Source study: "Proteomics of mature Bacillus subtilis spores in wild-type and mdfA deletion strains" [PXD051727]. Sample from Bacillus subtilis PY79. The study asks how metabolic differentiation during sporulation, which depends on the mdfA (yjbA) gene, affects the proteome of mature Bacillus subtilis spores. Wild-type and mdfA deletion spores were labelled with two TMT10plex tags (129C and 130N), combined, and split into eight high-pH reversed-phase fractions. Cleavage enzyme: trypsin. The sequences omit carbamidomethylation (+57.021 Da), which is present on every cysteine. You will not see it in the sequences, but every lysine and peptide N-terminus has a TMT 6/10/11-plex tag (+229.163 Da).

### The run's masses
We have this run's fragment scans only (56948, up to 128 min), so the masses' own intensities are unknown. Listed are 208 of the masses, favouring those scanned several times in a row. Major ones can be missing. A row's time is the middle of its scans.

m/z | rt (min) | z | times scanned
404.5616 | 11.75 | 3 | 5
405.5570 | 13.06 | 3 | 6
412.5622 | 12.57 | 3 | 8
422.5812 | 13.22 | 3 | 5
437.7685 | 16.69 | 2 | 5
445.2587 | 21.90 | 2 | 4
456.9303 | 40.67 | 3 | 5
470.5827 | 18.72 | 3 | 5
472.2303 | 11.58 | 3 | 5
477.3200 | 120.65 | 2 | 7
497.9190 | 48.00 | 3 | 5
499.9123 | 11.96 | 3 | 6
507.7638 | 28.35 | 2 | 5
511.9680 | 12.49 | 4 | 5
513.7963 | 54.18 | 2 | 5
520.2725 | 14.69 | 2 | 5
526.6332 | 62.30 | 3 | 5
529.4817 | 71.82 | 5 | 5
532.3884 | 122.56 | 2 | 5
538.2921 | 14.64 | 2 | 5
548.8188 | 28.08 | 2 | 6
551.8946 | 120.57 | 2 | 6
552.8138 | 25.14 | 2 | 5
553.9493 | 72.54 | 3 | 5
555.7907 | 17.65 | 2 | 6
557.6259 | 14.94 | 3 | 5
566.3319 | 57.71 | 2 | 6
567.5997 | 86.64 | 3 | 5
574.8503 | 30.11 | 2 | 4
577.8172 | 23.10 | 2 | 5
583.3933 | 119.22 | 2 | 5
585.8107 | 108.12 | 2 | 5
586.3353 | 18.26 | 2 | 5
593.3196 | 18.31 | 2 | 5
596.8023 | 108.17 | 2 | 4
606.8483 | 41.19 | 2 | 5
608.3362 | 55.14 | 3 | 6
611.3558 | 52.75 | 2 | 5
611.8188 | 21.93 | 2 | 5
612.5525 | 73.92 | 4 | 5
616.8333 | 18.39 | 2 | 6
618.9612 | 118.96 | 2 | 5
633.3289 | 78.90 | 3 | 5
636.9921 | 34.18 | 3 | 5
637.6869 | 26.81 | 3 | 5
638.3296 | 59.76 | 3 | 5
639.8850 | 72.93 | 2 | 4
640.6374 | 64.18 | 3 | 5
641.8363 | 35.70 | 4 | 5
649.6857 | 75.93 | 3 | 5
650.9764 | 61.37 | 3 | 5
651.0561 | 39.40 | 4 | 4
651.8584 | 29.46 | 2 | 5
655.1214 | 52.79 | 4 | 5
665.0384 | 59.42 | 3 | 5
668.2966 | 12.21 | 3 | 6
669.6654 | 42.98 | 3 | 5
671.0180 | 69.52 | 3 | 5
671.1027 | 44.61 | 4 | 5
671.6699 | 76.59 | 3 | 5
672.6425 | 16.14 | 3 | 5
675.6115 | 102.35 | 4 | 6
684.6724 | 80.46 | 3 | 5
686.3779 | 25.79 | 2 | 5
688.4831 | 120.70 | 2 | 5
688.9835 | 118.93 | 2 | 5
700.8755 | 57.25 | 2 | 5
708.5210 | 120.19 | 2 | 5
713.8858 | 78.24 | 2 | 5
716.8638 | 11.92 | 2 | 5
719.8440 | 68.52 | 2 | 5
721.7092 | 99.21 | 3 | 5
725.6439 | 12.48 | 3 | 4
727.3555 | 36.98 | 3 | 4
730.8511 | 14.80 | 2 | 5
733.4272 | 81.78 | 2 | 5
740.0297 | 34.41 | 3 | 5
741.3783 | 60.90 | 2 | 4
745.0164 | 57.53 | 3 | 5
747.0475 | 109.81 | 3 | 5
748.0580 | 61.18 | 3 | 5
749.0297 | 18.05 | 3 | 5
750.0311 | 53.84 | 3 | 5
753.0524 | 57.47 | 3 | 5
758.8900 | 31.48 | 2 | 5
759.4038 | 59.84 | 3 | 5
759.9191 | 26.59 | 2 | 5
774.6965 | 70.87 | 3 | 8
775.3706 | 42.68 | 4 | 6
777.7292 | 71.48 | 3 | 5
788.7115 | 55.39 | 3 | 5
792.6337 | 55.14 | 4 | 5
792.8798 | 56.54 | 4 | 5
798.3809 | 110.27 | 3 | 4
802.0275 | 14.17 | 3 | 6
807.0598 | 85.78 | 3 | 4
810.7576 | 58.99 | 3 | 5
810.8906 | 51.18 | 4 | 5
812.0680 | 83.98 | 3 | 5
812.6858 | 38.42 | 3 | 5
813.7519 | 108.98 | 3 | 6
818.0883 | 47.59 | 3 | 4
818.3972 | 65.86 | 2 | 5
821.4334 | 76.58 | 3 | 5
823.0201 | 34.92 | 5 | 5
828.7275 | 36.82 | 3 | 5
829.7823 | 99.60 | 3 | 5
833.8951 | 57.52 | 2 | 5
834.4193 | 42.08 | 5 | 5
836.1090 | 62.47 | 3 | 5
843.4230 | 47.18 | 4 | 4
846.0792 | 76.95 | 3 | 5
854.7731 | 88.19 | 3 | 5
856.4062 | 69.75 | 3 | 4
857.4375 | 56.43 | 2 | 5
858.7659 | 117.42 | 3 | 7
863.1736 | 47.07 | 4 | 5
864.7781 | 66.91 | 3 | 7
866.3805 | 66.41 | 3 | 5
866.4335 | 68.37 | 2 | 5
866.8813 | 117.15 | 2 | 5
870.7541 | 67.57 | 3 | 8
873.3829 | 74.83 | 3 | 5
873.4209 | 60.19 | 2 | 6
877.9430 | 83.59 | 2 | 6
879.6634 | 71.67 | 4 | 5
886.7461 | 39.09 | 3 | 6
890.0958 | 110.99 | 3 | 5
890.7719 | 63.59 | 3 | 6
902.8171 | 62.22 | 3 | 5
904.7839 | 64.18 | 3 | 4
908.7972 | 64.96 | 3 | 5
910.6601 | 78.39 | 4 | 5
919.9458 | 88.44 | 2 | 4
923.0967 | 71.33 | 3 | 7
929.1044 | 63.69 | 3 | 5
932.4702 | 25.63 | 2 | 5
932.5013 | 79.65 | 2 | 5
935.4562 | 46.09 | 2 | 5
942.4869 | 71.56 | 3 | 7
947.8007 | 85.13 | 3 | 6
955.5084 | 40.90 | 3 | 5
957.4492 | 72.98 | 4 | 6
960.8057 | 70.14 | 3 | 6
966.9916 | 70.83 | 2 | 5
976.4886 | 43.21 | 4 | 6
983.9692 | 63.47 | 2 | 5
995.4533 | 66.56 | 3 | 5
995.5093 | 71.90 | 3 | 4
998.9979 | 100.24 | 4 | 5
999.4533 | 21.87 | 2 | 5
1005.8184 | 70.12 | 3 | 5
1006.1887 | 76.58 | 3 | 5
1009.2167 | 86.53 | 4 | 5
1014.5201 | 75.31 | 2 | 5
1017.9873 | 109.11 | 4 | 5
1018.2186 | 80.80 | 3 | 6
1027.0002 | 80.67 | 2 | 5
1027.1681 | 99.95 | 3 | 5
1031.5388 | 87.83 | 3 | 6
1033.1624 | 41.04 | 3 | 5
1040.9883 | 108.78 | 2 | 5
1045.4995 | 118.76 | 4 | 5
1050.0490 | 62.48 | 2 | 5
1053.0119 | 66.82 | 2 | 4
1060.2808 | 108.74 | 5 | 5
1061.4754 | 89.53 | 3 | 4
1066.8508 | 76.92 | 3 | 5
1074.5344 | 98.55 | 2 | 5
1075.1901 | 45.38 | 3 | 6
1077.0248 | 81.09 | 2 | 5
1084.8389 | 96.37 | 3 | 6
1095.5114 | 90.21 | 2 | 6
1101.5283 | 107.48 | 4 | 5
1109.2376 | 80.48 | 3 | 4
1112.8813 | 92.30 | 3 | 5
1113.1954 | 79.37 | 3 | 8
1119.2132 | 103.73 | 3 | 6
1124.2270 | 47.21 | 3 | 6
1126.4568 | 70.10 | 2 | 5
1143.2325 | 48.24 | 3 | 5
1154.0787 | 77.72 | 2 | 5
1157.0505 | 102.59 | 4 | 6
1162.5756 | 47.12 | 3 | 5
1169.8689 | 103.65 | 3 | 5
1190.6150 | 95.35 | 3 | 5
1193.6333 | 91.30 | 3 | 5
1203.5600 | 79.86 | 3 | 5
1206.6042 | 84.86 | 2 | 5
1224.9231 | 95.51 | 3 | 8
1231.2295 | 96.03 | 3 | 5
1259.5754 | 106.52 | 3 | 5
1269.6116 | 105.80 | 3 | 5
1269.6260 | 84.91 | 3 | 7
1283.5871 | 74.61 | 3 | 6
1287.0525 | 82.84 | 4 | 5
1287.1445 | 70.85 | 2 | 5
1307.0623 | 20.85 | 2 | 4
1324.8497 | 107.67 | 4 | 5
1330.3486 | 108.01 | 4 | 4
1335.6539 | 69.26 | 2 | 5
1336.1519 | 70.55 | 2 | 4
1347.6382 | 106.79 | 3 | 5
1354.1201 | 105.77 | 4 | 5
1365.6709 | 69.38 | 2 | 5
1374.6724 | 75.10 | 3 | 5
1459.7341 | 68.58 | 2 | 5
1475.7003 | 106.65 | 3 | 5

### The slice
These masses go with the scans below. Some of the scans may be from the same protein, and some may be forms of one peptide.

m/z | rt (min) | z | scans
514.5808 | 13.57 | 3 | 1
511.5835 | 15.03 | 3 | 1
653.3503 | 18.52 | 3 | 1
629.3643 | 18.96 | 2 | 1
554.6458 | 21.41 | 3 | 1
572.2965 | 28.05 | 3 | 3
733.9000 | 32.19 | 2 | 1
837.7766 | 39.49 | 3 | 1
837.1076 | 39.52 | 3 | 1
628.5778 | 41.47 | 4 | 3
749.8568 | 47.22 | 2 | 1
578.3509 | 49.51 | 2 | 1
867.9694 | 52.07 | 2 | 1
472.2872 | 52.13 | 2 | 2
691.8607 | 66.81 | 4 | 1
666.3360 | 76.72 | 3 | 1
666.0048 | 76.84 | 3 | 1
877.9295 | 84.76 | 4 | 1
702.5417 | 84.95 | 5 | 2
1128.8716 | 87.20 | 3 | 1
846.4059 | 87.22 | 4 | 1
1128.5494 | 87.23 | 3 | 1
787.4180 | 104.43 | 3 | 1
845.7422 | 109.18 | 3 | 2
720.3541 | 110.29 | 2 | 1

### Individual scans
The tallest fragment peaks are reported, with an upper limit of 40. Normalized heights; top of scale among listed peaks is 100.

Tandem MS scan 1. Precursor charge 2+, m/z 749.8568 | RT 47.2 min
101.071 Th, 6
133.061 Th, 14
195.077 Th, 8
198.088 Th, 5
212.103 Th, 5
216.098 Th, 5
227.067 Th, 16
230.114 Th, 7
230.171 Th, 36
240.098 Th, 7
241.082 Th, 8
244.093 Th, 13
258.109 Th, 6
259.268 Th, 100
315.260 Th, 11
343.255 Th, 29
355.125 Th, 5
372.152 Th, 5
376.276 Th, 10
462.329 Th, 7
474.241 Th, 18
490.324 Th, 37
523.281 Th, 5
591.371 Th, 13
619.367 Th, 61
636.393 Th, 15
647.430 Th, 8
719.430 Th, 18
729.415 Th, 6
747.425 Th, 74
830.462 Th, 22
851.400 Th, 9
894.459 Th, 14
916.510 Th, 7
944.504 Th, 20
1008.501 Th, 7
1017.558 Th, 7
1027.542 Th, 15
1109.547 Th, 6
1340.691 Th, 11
Peak labels: 133.061 y_1+ +N; 343.255 b_1+ +L; 490.324 b_2+ +F; 619.367 b_3+ +E; 747.425 b_4+ +Q; 894.459 b_5+ +M(+15.99); 1008.501 b_6+ +N; 1109.547 b_7+ +T; 244.093 y_2-H2O+; 372.152 y_3-H2O+; 729.415 b_4-H2O+; 830.462 b_5-CH4SO+; 944.504 b_6-CH4SO+; 315.260 a_1+; 462.329 a_2+; 591.371 a_3+; 719.430 a_4+; 198.088 internal-NT-H2O; 212.103 internal-TQ-H2O; 216.098 internal-NT; 230.114 internal-TQ; 240.098 internal-EQ-H2O; 258.109 internal-EQ; 101.071 imm(Q); 230.171 cleaved tag
Top candidate: LFEQM(+15.99)NTQEN (confidence 99%)
Protein: Uncharacterized oxidoreductase DltE (dltE, P39577)

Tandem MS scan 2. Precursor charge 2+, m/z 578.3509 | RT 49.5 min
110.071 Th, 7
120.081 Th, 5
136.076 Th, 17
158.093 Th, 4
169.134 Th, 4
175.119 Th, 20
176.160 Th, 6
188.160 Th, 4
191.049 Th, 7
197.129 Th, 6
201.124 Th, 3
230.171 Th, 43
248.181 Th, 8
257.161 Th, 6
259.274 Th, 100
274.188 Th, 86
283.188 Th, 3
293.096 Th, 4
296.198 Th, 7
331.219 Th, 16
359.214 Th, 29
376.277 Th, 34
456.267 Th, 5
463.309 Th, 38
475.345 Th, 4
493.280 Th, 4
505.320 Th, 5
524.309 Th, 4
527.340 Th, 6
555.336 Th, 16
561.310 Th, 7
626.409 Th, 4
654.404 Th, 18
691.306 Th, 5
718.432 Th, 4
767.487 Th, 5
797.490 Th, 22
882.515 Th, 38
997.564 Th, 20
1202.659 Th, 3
Peak labels: 175.119 y_1+ +R; 274.188 y_2+ +V; 797.490 y_7+; 359.214 b_1+ +E; 456.267 b_2+ +P; 555.336 b_3+ +V; 654.404 b_4+ +V; 767.487 b_5+ +I; 882.515 b_6+ +D; 158.093 y_1-NH3+; 257.161 y_2-NH3+; 331.219 a_1+; 527.340 a_3+; 626.409 a_4+; 169.134 internal-PV-CO; 197.129 internal-PV; 296.198 internal-PVV; 524.309 internal-PVVID; 230.171 cleaved tag
Top candidate: EPVVIDVR (confidence 99%)
Protein: Acetolactate synthase large subunit (ilvB, P37251)

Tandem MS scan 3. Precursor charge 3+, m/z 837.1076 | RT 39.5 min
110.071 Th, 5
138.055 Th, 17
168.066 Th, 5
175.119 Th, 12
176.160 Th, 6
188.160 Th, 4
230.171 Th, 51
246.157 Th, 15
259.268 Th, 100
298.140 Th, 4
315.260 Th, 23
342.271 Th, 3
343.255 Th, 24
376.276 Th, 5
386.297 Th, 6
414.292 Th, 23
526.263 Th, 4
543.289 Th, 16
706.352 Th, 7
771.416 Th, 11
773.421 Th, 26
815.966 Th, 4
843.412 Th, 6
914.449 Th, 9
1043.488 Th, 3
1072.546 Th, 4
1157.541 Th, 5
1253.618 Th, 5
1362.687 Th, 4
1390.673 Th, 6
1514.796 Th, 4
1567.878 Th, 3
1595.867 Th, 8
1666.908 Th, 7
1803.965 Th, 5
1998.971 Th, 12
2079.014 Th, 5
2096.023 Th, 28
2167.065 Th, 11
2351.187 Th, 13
Peak labels: 175.119 y_1+ +R; 246.157 y_2+ +A; 543.289 y_5+ +PAE; 706.352 y_6+ +Y; 843.412 y_7+ +H; 914.449 y_8+ +A; 1043.488 y_9+ +E; 1157.541 y_10+ +N; 1514.796 y_11+ +K; 1998.971 y_15+; 2096.023 y_16+ +P; 2167.065 y_17+ +A; 343.255 b_1+ +I; 414.292 b_2+ +A; 1595.867 b_10+; 1666.908 b_11+ +A; 1803.965 b_12+ +H; 526.263 y_5-NH3+; 2079.014 y_16-NH3+; 315.260 a_1+; 386.297 a_2+; 1567.878 a_10+; 298.140 internal-PAE; 110.071 imm(H); 230.171 cleaved tag
Top candidate: IAPPEEEKNEAHYPAEAR (confidence 99%)
Protein: Uncharacterized protein YhcC (yhcC, P54587)

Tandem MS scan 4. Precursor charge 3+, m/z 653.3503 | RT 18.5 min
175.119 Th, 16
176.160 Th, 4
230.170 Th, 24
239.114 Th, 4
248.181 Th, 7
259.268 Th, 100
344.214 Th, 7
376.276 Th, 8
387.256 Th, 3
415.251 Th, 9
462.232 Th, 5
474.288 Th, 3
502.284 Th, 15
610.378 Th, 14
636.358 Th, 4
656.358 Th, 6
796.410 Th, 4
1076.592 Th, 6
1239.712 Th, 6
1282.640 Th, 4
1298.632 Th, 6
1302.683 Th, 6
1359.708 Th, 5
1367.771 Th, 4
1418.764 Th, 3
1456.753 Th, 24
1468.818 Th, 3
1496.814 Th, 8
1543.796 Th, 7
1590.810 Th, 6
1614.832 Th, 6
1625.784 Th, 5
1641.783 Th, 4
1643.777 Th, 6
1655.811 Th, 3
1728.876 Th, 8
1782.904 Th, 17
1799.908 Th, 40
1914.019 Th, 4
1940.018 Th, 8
Peak labels: 175.119 y_1+ +R; 462.232 y_4+ +ATD; 1076.592 y_7+ +KQE; 1302.683 y_9+ +PE; 1359.708 y_10+ +G; 1456.753 y_11+ +P; 1543.796 y_12+ +S; 1614.832 y_13+ +A; 344.214 b_1+ +N; 415.251 b_2+ +A; 502.284 b_3+ +S; 656.358 b_5+ +PG; 1239.712 b_8+ +PEK; 1367.771 b_9+ +Q; 1496.814 b_10+ +E; 387.256 a_2+; 474.288 a_3+; 1468.818 a_10+; 230.170 cleaved tag
Top candidate: NASPGPEKQEATDR (confidence 99%)
Protein: Uncharacterized protein YhcC (yhcC, P54587)

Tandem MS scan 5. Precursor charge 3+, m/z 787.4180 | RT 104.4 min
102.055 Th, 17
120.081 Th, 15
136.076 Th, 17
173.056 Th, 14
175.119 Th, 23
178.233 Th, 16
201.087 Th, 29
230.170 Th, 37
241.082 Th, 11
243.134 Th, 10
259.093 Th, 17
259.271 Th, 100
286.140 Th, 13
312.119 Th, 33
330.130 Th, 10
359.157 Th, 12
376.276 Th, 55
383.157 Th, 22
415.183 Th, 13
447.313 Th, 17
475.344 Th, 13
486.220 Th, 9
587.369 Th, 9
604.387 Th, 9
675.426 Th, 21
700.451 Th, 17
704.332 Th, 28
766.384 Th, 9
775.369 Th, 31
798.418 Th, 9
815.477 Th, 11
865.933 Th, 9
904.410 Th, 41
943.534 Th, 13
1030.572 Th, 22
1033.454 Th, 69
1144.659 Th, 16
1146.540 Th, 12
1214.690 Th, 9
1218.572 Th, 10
Peak labels: 175.119 y_1+ +R; 587.369 y_4+ +WLL; 700.451 y_5+ +L; 815.477 y_6+ +D; 943.534 y_7+ +Q; 1030.572 y_8+ +S; 1214.690 y_10+ +AL; 704.332 b_4+; 775.369 b_5+ +A; 904.410 b_6+ +E; 1033.454 b_7+ +E; 1146.540 b_8+ +L; 312.119 internal-EEA-H2O; 330.130 internal-EEA; 102.055 imm(E); 230.170 cleaved tag
Top candidate: TDEEAEELALSQDLWLLR (confidence 90%)
Protein: Uncharacterized protein YceB (yceB, O34504)

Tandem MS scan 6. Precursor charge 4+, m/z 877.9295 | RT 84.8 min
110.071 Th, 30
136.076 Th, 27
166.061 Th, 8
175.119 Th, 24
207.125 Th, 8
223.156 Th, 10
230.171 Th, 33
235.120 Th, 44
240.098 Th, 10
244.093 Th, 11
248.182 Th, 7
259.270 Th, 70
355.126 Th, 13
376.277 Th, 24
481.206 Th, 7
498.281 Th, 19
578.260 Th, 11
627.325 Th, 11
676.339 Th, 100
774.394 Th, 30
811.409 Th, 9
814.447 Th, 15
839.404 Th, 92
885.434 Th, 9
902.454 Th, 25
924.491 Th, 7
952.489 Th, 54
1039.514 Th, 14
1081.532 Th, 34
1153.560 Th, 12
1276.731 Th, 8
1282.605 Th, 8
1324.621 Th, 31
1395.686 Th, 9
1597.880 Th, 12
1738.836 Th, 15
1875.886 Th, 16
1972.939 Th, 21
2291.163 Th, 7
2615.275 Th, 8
Peak labels: 175.119 y_1+ +R; 498.281 y_4+ +HSV; 627.325 y_5+ +E; 774.394 y_6+ +F; 902.454 y_7+ +Q; 1039.514 y_8+ +H; 1153.560 y_9+ +N; 1282.605 y_10+ +E; 1395.686 y_11+ +I; 1738.836 y_14+ +IDD; 1875.886 y_15+ +H; 1972.939 y_16+ +P; 676.339 b_4+; 839.404 b_5+ +Y; 952.489 b_6+ +I; 1081.532 b_7+ +E; 1324.621 b_9+ +QD; 885.434 y_7-NH3+; 811.409 a_5+; 924.491 a_6+; 207.125 internal-PH-CO; 235.120 internal-PH; 244.093 internal-QD; 481.206 internal-HIDD; 578.260 internal-PHIDD; 110.071 imm(H); 136.076 imm(Y); 230.171 cleaved tag
Top candidate: TTEDYIEQDVLPHIDDIENHQFEHSVR (confidence 99%)
Protein: Probable acyl-CoA dehydrogenase (fadE, O32176)

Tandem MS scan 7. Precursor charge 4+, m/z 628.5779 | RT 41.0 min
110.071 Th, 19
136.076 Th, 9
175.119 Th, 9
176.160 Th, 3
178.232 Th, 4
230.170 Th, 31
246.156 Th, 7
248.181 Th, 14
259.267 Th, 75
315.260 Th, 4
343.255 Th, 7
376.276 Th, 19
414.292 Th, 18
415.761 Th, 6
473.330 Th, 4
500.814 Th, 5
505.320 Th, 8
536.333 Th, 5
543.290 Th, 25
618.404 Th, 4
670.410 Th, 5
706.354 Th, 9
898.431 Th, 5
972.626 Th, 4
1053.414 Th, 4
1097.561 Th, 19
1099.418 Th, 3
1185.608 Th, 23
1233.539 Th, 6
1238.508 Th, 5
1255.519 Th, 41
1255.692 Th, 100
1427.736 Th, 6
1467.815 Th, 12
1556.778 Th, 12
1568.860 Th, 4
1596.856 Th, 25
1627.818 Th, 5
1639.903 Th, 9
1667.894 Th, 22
Peak labels: 175.119 y_1+ +R; 246.156 y_2+ +A; 543.290 y_5+ +PAE; 706.354 y_6+ +Y; 343.255 b_1+ +I; 414.292 b_2+ +A; 1467.815 b_9+; 1596.856 b_10+ +E; 1667.894 b_11+ +A; 315.260 a_1+; 1568.860 a_10+; 1639.903 a_11+; 110.071 imm(H); 136.076 imm(Y); 230.170 cleaved tag
Top candidate: IAPPEEEKN(+0.98)EAHYPAEAR at M+1 (confidence 75%)
Protein: Uncharacterized protein YhcC (yhcC, P54587), if the peptide is right

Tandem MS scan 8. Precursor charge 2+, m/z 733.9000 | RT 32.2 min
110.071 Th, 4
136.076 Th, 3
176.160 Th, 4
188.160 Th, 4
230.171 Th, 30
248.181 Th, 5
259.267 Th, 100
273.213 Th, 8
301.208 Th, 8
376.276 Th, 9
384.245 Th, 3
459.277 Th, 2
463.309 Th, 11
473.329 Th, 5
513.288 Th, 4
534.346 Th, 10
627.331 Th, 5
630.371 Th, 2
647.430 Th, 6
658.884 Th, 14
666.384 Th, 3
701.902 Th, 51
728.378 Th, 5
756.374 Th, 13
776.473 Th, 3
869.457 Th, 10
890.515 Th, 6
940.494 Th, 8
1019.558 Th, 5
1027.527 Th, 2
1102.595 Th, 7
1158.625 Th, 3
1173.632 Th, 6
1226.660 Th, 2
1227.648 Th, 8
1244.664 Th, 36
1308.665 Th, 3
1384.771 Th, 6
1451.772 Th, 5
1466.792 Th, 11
Peak labels: 376.276 y_1+ +K; 463.309 y_2+ +S; 534.346 y_3+ +A; 647.430 y_4+ +L; 776.473 y_5+ +E; 890.515 y_6+ +N; 1019.558 y_7+ +E; 301.208 b_1+ +A; 1102.595 y_8-CH4SO+; 384.245 b_2-CH4SO+; 513.288 b_3-CH4SO+; 627.331 b_4-CH4SO+; 756.374 b_5-CH4SO+; 869.457 b_6-CH4SO+; 940.494 b_7-CH4SO+; 1027.527 b_8-CH4SO+; 273.213 a_1+; 701.902 precursor-CH4SO++; 1466.792 precursor+; 230.171 cleaved tag
Top candidate: AM(+15.99)ENELASK (confidence 99%)
Protein: Putative HTH-type transcriptional regulator YwnA (ywnA, P71036)

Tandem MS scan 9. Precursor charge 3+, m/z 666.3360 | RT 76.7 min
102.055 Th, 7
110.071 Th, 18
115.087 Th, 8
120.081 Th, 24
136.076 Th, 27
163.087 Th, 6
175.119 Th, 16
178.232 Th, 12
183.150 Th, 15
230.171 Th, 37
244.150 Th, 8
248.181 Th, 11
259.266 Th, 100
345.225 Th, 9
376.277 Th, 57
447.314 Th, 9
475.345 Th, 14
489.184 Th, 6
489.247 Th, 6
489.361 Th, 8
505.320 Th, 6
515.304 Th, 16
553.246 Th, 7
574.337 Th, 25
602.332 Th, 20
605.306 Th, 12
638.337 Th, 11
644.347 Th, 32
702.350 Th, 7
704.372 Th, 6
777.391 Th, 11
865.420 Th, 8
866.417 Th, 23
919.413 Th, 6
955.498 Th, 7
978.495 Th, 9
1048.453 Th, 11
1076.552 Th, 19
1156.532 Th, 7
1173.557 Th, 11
Peak labels: 175.119 y_1+ +R; 777.391 y_6+; 1156.532 y_9+ +DTY; 515.304 b_3+ +LGD; 644.347 b_4+ +E; 955.498 b_7+ +PVD; 102.055 imm(E); 136.076 imm(Y); 230.171 cleaved tag
Top candidate: LGDEPVDTYSLESWR at M+1 (confidence 85%)
Protein: Multidrug resistance ABC transporter ATP-binding/permease protein BmrA (bmrA, O06967)

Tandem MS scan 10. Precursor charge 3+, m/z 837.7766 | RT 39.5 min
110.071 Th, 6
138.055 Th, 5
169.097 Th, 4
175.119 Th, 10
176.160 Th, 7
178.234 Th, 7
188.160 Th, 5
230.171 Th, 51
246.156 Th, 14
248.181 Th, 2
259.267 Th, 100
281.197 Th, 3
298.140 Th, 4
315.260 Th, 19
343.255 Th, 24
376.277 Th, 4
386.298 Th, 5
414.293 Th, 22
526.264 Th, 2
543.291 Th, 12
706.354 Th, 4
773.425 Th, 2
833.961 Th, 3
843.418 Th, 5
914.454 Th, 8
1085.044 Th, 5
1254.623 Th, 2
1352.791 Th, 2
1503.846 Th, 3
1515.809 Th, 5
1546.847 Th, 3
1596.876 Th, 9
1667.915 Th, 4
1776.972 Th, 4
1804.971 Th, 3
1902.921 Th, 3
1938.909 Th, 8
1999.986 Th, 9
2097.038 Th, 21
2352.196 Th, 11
Peak labels: 175.119 y_1+ +R; 246.156 y_2+ +A; 543.291 y_5+ +PAE; 706.354 y_6+ +Y; 843.418 y_7+ +H; 914.454 y_8+ +A; 343.255 b_1+ +I; 414.293 b_2+ +A; 1352.791 b_8+; 833.961 b_11++ +NEA; 526.264 y_5-NH3+; 315.260 a_1+; 386.298 a_2+; 298.140 internal-PAE; 110.071 imm(H); 230.171 cleaved tag
Top candidate: IAPPEEEKNEAHYPAEAR at M+2 (confidence 90%); IAPPEEEKN(+0.98)EAHYPAEAR at M+1 (confidence 5%)
Protein: Uncharacterized protein YhcC (yhcC, P54587)

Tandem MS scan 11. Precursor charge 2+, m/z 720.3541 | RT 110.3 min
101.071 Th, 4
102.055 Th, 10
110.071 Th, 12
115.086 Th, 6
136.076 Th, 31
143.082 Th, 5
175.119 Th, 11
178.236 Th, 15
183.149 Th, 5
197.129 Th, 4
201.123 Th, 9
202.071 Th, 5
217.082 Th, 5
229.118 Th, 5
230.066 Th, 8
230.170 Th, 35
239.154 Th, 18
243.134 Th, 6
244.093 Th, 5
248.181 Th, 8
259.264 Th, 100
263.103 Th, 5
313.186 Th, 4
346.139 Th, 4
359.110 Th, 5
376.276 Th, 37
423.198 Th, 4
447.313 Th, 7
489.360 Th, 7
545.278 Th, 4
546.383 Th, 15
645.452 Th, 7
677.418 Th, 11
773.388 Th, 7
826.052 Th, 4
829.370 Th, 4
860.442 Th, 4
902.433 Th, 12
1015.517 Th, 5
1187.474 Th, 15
Peak labels: none
Top candidate: no confident match

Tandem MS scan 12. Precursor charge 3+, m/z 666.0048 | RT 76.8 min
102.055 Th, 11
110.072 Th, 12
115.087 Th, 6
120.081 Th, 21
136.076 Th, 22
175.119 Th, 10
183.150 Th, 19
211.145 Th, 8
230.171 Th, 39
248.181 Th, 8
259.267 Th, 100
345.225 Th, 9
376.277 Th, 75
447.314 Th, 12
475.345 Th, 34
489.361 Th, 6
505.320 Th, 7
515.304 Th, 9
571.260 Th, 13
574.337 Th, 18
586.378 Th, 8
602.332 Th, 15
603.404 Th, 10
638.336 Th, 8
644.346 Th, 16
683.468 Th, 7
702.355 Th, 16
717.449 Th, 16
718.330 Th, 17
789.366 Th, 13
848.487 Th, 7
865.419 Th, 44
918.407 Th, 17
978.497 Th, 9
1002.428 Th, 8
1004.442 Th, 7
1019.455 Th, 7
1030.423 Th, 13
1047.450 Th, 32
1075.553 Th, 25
Peak labels: 175.119 y_1+ +R; 515.304 b_3+ +LGD; 644.346 b_4+ +E; 102.055 imm(E); 136.076 imm(Y); 230.171 cleaved tag
Top candidate: LGDEPVDTYSLESWR (confidence 60%); PESTNM(+15.99)WDSNGRK (confidence 5%)
Protein: Multidrug resistance ABC transporter ATP-binding/permease protein BmrA (bmrA, O06967), if the peptide is right

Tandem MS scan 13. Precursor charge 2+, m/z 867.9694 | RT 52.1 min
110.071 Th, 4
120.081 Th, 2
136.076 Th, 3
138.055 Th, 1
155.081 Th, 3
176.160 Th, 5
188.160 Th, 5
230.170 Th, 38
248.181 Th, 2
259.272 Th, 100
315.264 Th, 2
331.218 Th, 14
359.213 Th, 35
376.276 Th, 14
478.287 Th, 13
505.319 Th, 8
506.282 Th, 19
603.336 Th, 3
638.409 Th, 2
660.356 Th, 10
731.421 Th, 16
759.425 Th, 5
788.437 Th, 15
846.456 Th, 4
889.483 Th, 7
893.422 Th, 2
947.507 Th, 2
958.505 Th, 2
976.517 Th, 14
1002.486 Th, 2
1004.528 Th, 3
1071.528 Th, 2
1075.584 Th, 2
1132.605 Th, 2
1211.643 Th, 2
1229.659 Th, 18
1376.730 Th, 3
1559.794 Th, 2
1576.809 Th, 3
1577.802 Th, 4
Peak labels: 376.276 y_1+ +K; 505.319 y_2+ +E; 731.421 y_4+ +PE; 788.437 y_5+ +G; 889.483 y_6+ +T; 976.517 y_7+ +S; 1075.584 y_8+ +V; 1132.605 y_9+ +G; 1229.659 y_10+ +P; 1376.730 y_11+ +F; 359.213 b_1+ +E; 506.282 b_2+ +F; 603.336 b_3+ +P; 660.356 b_4+ +G; 759.425 b_5+ +V; 846.456 b_6+ +S; 947.507 b_7+ +T; 1004.528 b_8+ +G; 958.505 y_7-H2O+; 1211.643 y_10-H2O+; 331.218 a_1+; 478.287 a_2+; 155.081 internal-PG; 120.081 imm(F); 230.170 cleaved tag
Top candidate: EFPGVSTGPEEK (confidence 99%)
Protein: Probable acyl-CoA dehydrogenase (fadE, O32176)

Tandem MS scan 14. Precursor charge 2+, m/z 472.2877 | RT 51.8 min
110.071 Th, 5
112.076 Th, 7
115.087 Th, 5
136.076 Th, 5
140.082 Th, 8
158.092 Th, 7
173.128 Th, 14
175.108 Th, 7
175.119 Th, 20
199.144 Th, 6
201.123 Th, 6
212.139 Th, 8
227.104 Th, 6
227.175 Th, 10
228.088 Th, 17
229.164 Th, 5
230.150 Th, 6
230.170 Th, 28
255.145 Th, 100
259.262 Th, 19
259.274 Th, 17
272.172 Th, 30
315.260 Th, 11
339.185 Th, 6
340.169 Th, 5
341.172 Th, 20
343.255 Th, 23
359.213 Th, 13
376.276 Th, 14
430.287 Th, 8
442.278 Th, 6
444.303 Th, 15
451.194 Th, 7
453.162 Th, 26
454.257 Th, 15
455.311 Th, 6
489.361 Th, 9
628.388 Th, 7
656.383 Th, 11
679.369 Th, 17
Peak labels: 175.119 y_1+ +R; 272.172 y_2+ +P; 359.213 b_1+ +E; 158.092 y_1-NH3+; 255.145 y_2-NH3+; 430.287 a_2+; 230.170 cleaved tag
Top candidate: EVAAAPR at M+1 (confidence 90%)
Protein: Uncharacterized protein YusF (yusF, O32172)

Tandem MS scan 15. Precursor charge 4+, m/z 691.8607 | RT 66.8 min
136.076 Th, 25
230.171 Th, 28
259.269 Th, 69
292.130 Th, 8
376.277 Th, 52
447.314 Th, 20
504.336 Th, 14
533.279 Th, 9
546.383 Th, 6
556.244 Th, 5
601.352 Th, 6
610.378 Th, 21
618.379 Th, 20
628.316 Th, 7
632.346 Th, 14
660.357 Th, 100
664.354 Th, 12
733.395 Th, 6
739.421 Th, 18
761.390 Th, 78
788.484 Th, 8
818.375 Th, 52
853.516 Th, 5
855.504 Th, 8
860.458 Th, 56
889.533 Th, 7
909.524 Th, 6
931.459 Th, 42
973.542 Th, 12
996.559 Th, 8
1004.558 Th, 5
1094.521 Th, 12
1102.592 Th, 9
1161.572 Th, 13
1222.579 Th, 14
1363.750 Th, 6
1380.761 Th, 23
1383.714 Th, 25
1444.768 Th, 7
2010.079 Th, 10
Peak labels: 376.277 y_1+ +K; 504.336 y_2+ +Q; 618.379 y_3+ +N; 788.484 y_5+ +GL; 889.533 y_6+ +T; 1004.558 y_7+ +D; 1444.768 y_11+; 533.279 b_3+ +DTS; 632.346 b_4+ +V; 761.390 b_5+ +E; 860.458 b_6+ +V; 973.542 b_7+ +I; 1102.592 b_8+ +E; 601.352 y_3-NH3+; 733.395 a_5+; 556.244 internal-PPM(+15.99)VD; 230.171 cleaved tag
Top candidate: DTSVEVIEM(+15.99)APPM(+15.99)VDTGLNQK (confidence 99%)
Protein: Uncharacterized oxidoreductase DltE (dltE, P39577)
Another precursor seems to contribute: ENTEDIYAGIEYAK (3+, m/z 692.03): 447.314 y_2+; 610.378 y_3+; 739.421 y_4+; 818.375 b_5+; 909.524 y_6+; 931.459 b_6+; 1094.521 b_7+; 1222.579 b_9+

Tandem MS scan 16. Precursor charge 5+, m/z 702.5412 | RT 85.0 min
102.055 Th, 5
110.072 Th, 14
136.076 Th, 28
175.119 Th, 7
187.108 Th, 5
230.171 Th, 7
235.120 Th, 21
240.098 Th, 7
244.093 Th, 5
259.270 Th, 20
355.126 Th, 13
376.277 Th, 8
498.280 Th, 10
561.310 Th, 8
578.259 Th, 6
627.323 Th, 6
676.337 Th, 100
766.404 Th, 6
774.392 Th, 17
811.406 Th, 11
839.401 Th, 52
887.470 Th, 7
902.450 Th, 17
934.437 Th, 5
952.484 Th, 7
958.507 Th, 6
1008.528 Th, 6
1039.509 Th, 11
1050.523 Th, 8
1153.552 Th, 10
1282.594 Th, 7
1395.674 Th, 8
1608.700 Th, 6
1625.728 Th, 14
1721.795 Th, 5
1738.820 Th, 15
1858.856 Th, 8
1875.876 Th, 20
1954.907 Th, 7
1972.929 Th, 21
Same neutral mass as scan 6, in a different charge state and at about the same time. The peaks in common include that scan's y_7+, y_8+, y_9+, y_10+, y_11+, y_14+, y_15+ and y_16+.
Peak labels: 175.119 y_1+ +R; 498.280 y_4+ +HSV; 627.323 y_5+ +E; 774.392 y_6+ +F; 902.450 y_7+ +Q; 1039.509 y_8+ +H; 1153.552 y_9+ +N; 1282.594 y_10+ +E; 1395.674 y_11+ +I; 1625.728 y_13+ +DD; 1738.820 y_14+ +I; 1875.876 y_15+ +H; 1972.929 y_16+ +P; 561.310 b_3+ +TTE; 676.337 b_4+ +D; 839.401 b_5+ +Y; 952.484 b_6+ +I; 1608.700 y_13-NH3+; 1721.795 y_14-NH3+; 1858.856 y_15-NH3+; 1954.907 y_16-H2O+; 811.406 a_5+; 187.108 internal-SV; 235.120 internal-PH; 244.093 internal-QD; 578.259 internal-PHIDD; 102.055 imm(E); 110.072 imm(H); 136.076 imm(Y); 230.171 cleaved tag
Top candidate: TTEDYIEQDVLPHIDDIENHQFEHSVR (confidence 99%)
Protein: Probable acyl-CoA dehydrogenase (fadE, O32176)

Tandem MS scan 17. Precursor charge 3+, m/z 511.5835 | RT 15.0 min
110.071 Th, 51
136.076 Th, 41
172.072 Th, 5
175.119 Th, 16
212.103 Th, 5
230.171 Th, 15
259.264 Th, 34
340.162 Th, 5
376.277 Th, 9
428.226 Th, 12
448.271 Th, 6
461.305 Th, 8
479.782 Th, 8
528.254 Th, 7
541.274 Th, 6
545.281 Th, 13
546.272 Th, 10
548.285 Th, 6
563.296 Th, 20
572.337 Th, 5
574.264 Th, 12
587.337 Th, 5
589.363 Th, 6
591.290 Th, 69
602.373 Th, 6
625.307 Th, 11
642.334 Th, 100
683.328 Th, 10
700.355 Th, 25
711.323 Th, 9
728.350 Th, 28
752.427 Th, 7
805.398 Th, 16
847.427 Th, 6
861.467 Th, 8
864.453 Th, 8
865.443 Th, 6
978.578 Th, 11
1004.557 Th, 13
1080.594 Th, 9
Peak labels: none
Top candidate: unidentified

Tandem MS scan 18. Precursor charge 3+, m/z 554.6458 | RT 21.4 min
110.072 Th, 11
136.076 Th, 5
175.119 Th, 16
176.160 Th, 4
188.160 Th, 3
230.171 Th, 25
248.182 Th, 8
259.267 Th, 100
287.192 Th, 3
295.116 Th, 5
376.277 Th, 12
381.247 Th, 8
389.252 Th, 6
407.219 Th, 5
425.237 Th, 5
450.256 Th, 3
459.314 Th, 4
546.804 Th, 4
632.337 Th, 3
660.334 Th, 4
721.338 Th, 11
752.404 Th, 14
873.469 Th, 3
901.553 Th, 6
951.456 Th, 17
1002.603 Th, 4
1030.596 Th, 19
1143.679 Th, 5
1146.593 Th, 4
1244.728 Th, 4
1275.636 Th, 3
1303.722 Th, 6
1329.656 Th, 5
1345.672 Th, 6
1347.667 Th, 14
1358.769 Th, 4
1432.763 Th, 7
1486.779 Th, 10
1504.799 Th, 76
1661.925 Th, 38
Peak labels: 175.119 y_1+ +R; 632.337 y_5+; 1303.722 y_9+; 901.553 b_4+; 1030.596 b_5+ +E; 1143.679 b_6+ +I; 1244.728 b_7+ +T; 1358.769 b_8+ +N; 1002.603 a_5+; 1661.925 precursor+; 230.171 cleaved tag
Top candidate: EGKQEITNER (confidence 90%)
Protein: Uncharacterized oxidoreductase DltE (dltE, P39577)

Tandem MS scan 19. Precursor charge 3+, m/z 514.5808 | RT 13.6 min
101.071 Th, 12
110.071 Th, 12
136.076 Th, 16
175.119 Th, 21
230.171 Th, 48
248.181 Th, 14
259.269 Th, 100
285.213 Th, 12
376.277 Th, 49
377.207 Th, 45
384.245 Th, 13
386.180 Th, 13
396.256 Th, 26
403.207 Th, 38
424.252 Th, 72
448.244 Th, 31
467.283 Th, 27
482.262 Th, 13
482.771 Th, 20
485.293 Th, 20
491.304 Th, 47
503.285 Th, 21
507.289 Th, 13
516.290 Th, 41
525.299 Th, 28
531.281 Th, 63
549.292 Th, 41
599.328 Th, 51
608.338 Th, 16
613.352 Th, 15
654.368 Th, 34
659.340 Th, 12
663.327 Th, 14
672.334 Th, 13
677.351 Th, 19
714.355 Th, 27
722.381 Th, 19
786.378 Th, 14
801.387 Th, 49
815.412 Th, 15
Peak labels: 175.119 y_1+ +R; 403.207 y_3+ +NN; 516.290 y_4+ +L; 663.327 y_5+ +M(+15.99); 377.207 b_1+ +M(+15.99); 448.244 b_2+ +A; 549.292 b_3+ +T; 677.351 b_4+ +Q; 386.180 y_3-NH3+; 599.328 y_5-CH4SO+; 714.355 y_6-CH4SO+; 801.387 y_7-CH4SO+; 384.245 b_2-CH4SO+; 485.293 b_3-CH4SO+; 531.281 b_3-H2O+; 613.352 b_4-CH4SO+; 659.340 b_4-H2O+; 815.412 b_6-CH4SO+; 101.071 imm(Q); 230.171 cleaved tag
Top candidate: M(+15.99)ATQSDM(+15.99)LNNR (confidence 99%)
Protein: Uncharacterized protein YrzQ (yrzQ, C0H461)

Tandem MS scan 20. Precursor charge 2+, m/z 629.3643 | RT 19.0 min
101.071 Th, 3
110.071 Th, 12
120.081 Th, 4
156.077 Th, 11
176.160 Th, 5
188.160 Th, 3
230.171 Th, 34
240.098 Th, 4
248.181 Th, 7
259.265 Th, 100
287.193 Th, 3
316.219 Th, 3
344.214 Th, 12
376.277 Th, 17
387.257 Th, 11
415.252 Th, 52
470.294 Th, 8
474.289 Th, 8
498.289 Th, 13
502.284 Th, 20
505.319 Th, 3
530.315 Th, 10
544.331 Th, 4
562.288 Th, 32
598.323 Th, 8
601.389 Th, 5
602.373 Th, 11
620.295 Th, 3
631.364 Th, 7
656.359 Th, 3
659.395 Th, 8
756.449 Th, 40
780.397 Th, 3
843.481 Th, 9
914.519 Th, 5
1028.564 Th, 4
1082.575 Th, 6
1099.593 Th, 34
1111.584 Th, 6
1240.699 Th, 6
Against scan 4, the neutral mass is about 700.32 Da lighter. The peaks in common include that scan's b_1+, b_2+, b_3+ and b_5+. Moved by the same mass: scan 4's y_7+ to 376.277 (y_1+ here), y_9+ to 602.373 (y_3+ here), y_10+ to 659.395 (y_4+ here), y_11+ to 756.449 (y_5+ here), y_12+ to 843.481 (y_6+ here).
Peak labels: 376.277 y_1+ +K; 505.319 y_2+ +E; 602.373 y_3+ +P; 659.395 y_4+ +G; 756.449 y_5+ +P; 843.481 y_6+ +S; 914.519 y_7+ +A; 344.214 b_1+ +N; 415.252 b_2+ +A; 502.284 b_3+ +S; 656.359 b_5+ +PG; 316.219 a_1+; 387.257 a_2+; 474.289 a_3+; 230.171 cleaved tag
Top candidate: NASPGPEK (confidence 99%)
Protein: Uncharacterized protein YhcC (yhcC, P54587)

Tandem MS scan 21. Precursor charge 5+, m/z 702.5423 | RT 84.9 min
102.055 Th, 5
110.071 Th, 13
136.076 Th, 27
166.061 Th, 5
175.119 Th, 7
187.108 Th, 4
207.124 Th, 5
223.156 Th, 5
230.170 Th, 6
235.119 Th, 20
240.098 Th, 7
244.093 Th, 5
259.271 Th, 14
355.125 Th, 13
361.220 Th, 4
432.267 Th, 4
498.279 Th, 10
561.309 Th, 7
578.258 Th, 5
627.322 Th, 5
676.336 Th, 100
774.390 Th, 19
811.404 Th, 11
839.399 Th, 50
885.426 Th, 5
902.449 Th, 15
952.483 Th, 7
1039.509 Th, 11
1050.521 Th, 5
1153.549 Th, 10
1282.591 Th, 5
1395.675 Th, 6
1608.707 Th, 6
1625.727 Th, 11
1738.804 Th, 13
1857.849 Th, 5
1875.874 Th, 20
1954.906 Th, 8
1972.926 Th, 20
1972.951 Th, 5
The same precursor as scan 16 and at about the same time. Recurring here: that scan's y_8+, y_9+, y_10+, y_11+, y_13+, y_14+, y_15+ and y_16+.
Peak labels: 175.119 y_1+ +R; 361.220 y_3+ +SV; 498.279 y_4+ +H; 627.322 y_5+ +E; 774.390 y_6+ +F; 902.449 y_7+ +Q; 1039.509 y_8+ +H; 1153.549 y_9+ +N; 1282.591 y_10+ +E; 1395.675 y_11+ +I; 1625.727 y_13+ +DD; 1738.804 y_14+ +I; 1875.874 y_15+ +H; 1972.926 y_16+ +P; 432.267 b_2+ +TT; 561.309 b_3+ +E; 676.336 b_4+ +D; 839.399 b_5+ +Y; 952.483 b_6+ +I; 885.426 y_7-NH3+; 1608.707 y_13-NH3+; 1857.849 y_15-H2O+; 1954.906 y_16-H2O+; 811.404 a_5+; 187.108 internal-SV; 207.124 internal-PH-CO; 235.119 internal-PH; 244.093 internal-QD; 578.258 internal-PHIDD; 102.055 imm(E); 110.071 imm(H); 136.076 imm(Y); 230.170 cleaved tag
Top candidate: TTEDYIEQDVLPHIDDIENHQFEHSVR (confidence 99%)
Protein: Probable acyl-CoA dehydrogenase (fadE, O32176)

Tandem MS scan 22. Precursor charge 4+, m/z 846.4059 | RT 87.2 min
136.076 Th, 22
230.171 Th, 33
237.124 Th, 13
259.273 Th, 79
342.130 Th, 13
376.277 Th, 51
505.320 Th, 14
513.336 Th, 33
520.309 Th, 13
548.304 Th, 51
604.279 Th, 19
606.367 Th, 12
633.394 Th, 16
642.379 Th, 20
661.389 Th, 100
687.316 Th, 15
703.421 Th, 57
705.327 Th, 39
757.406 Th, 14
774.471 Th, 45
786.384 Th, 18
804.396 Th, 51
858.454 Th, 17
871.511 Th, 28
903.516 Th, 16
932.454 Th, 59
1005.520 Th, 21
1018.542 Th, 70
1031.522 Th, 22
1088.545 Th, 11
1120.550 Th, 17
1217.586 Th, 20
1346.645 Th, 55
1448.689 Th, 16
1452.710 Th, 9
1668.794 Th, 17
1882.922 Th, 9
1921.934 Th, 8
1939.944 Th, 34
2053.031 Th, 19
Peak labels: 376.277 y_1+ +K; 513.336 y_2+ +H; 642.379 y_3+ +E; 757.406 y_4+ +D; 858.454 y_5+ +T; 1005.520 y_6+ +F; 1120.550 y_7+ +D; 1346.645 y_9+ +PE; 548.304 b_4+; 661.389 b_5+ +L; 774.471 b_6+ +I; 903.516 b_7+ +E; 1018.542 b_8+ +D; 520.309 a_4+; 633.394 a_5+; 342.130 internal-PED; 136.076 imm(Y); 230.171 cleaved tag
Top candidate: GGGFLIEDVTYDQM(+15.99)YTPEDFTDEHK at M+1 (confidence 98%)
Protein: Probable acyl-CoA dehydrogenase (fadE, O32176)

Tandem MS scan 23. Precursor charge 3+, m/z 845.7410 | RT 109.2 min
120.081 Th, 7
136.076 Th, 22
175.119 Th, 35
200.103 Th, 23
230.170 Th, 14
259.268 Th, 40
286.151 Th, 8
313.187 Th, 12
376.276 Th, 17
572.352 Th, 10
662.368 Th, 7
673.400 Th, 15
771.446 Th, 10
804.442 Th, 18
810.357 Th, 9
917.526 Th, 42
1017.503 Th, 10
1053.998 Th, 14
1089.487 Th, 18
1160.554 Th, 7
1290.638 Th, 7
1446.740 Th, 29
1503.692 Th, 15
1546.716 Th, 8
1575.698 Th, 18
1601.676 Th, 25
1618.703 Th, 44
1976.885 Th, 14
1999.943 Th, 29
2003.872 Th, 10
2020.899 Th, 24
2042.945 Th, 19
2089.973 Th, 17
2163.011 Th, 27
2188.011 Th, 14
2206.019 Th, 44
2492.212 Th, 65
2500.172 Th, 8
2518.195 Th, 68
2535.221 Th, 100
Peak labels: 175.119 y_1+ +R; 1976.885 b_15+; 2089.973 b_16+ +L; 2535.221 precursor+; 230.170 cleaved tag
Top candidate: ESLIAM(+15.99)EEGDSLRMMLSALR with a calcium ion in place of two protons (+37.947 Da) (unlocalised) (confidence 10%); ESLIAMEEGDSLRMM(+15.99)LSALR and a calcium ion in place of two protons (+37.947 Da), position not fixed by the fragments (confidence 10%); ESLIAMEEGDSLRM(+15.99)MLSALR + a calcium ion in place of two protons (+37.947 Da) (site open) (confidence 10%)
Protein: Probable acyl-CoA dehydrogenase (fadE, O32176), if the peptide is right

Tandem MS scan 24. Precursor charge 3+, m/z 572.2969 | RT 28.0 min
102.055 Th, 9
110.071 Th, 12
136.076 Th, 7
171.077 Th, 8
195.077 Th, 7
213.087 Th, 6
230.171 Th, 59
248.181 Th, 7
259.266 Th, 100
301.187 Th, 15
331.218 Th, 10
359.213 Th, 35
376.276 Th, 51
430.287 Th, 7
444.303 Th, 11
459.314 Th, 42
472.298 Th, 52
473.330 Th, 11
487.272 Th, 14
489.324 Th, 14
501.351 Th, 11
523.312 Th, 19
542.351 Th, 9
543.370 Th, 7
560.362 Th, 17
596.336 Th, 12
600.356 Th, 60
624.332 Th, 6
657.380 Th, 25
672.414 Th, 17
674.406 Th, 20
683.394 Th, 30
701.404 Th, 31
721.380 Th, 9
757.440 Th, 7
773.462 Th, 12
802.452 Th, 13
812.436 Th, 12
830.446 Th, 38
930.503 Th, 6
Peak labels: 376.276 y_1+ +K; 523.312 y_2+ +M(+15.99); 359.213 b_1+ +E; 472.298 b_2+ +I; 600.356 b_3+ +Q; 701.404 b_4+ +T; 830.446 b_5+ +E; 459.314 y_2-CH4SO+; 560.362 y_3-CH4SO+; 674.406 y_4-CH4SO+; 721.380 y_4-NH3+; 683.394 b_4-H2O+; 812.436 b_5-H2O+; 331.218 a_1+; 444.303 a_2+; 802.452 a_5+; 102.055 imm(E); 230.171 cleaved tag
Top candidate: EIQTEM(+15.99)NTM(+15.99)K (confidence 99%)
Protein: Probable spore germination protein GerPC (gerPC, O06719)

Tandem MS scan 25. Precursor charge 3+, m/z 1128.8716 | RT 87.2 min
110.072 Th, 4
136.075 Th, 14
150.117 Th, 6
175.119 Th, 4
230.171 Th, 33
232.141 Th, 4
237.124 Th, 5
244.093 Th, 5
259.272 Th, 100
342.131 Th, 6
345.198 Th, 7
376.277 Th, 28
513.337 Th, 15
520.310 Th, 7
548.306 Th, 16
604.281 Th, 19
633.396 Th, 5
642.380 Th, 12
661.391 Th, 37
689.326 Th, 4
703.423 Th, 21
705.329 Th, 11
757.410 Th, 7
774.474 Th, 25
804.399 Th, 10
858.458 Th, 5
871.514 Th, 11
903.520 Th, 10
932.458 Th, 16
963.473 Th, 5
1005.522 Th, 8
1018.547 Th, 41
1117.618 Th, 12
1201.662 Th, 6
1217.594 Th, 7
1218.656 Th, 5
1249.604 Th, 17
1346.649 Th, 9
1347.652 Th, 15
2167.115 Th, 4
Peak labels: 376.277 y_1+ +K; 513.337 y_2+ +H; 642.380 y_3+ +E; 757.410 y_4+ +D; 858.458 y_5+ +T; 1005.522 y_6+ +F; 1249.604 y_8+ +ED; 1346.649 y_9+ +P; 548.306 b_4+; 661.391 b_5+ +L; 774.474 b_6+ +I; 903.520 b_7+ +E; 1018.547 b_8+ +D; 1117.618 b_9+ +V; 1218.656 b_10+ +T; 520.310 a_4+; 633.396 a_5+; 244.093 internal-DQ; 342.131 internal-PED; 110.072 imm(H); 136.075 imm(Y); 230.171 cleaved tag; 1347.652 y_9+ iso1
Top candidate: GGGFLIEDVTYDQM(+15.99)YTPEDFTDEHK at M+3 (confidence 98%)
Protein: Probable acyl-CoA dehydrogenase (fadE, O32176)

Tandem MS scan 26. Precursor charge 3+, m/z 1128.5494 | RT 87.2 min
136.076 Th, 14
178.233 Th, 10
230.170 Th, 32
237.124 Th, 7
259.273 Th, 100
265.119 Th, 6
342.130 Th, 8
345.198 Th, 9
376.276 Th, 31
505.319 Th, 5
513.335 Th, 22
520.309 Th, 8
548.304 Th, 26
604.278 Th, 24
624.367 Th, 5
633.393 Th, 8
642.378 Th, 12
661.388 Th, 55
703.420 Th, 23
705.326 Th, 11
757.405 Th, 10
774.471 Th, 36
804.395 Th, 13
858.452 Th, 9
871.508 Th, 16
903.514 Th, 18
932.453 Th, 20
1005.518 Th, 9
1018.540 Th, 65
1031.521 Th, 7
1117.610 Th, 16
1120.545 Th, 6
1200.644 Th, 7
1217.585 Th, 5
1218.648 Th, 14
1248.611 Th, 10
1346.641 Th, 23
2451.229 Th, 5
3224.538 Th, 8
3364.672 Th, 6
Peak labels: 376.276 y_1+ +K; 513.335 y_2+ +H; 642.378 y_3+ +E; 757.405 y_4+ +D; 858.452 y_5+ +T; 1005.518 y_6+ +F; 1120.545 y_7+ +D; 1346.641 y_9+ +PE; 548.304 b_4+; 661.388 b_5+ +L; 774.471 b_6+ +I; 903.514 b_7+ +E; 1018.540 b_8+ +D; 1117.610 b_9+ +V; 1218.648 b_10+ +T; 624.367 y_3-H2O+; 1200.644 b_10-H2O+; 520.309 a_4+; 633.393 a_5+; 237.124 internal-TY-CO; 265.119 internal-TY; 342.130 internal-PED; 136.076 imm(Y); 230.170 cleaved tag
Top candidate: GGGFLIEDVTYDQM(+15.99)YTPEDFTDEHK at M+2 (confidence 85%)
Protein: Probable acyl-CoA dehydrogenase (fadE, O32176)

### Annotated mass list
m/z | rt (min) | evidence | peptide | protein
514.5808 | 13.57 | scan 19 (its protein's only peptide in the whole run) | M(+15.99)ATQSDM(+15.99)LNNR | yrzQ (rests on one peptide)
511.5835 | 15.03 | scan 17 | not assigned | -
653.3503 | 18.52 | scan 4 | NASPGPEKQEATDR | yhcC
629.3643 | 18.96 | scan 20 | NASPGPEK | yhcC
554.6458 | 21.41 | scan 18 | EGKQEITNER | dltE
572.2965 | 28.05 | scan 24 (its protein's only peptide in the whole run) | EIQTEM(+15.99)NTM(+15.99)K | gerPC (rests on one peptide)
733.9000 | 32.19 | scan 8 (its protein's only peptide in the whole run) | AM(+15.99)ENELASK | ywnA (rests on one peptide)
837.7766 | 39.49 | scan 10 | IAPPEEEKNEAHYPAEAR at M+2 | yhcC
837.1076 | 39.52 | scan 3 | IAPPEEEKNEAHYPAEAR | yhcC
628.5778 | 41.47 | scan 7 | IAPPEEEKN(+0.98)EAHYPAEAR at M+1 (uncertain) | yhcC, if the peptide is right
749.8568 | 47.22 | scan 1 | LFEQM(+15.99)NTQEN | dltE
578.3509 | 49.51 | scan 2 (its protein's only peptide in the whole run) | EPVVIDVR | ilvB (rests on one peptide)
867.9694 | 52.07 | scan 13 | EFPGVSTGPEEK | fadE
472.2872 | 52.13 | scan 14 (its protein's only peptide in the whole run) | EVAAAPR at M+1 | yusF (rests on one peptide)
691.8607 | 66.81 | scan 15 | DTSVEVIEM(+15.99)APPM(+15.99)VDTGLNQK | dltE
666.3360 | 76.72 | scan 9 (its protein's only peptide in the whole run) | LGDEPVDTYSLESWR at M+1 | bmrA (rests on one peptide)
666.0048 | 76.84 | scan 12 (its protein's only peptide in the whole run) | LGDEPVDTYSLESWR (uncertain) | bmrA, if the peptide is right (rests on one peptide)
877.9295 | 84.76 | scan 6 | TTEDYIEQDVLPHIDDIENHQFEHSVR | fadE
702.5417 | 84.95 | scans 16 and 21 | TTEDYIEQDVLPHIDDIENHQFEHSVR | fadE
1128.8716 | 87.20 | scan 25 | GGGFLIEDVTYDQM(+15.99)YTPEDFTDEHK at M+3 | fadE
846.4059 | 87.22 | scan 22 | GGGFLIEDVTYDQM(+15.99)YTPEDFTDEHK at M+1 | fadE
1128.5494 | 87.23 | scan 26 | GGGFLIEDVTYDQM(+15.99)YTPEDFTDEHK at M+2 | fadE
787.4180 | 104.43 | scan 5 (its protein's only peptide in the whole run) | TDEEAEELALSQDLWLLR | yceB (rests on one peptide)
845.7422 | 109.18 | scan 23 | ESLIAM(+15.99)EEGDSLRMMLSALR + a calcium ion in place of two protons (+37.947 Da) (site open) (only a guess) | fadE, if the peptide is right
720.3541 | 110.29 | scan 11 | not assigned | -

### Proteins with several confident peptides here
- Scans 1, 15 and 18: 3 peptides of Uncharacterized oxidoreductase DltE (dltE, P39577). These scans cover residues 172-192, 219-228 and 243-252 of its 252 residues.
- Scans 3, 4, 10 and 20: 3 peptides of Uncharacterized protein YhcC (yhcC, P54587). These scans cover residues 24-55 of its 124 residues. Scan 7 may belong here too.
- Scans 6, 13, 16, 21, 22, 25 and 26: 3 peptides of Probable acyl-CoA dehydrogenase (fadE, O32176). These scans cover residues 11-35, 40-66 and 212-223 of its 594 residues. Scan 23 may belong here too.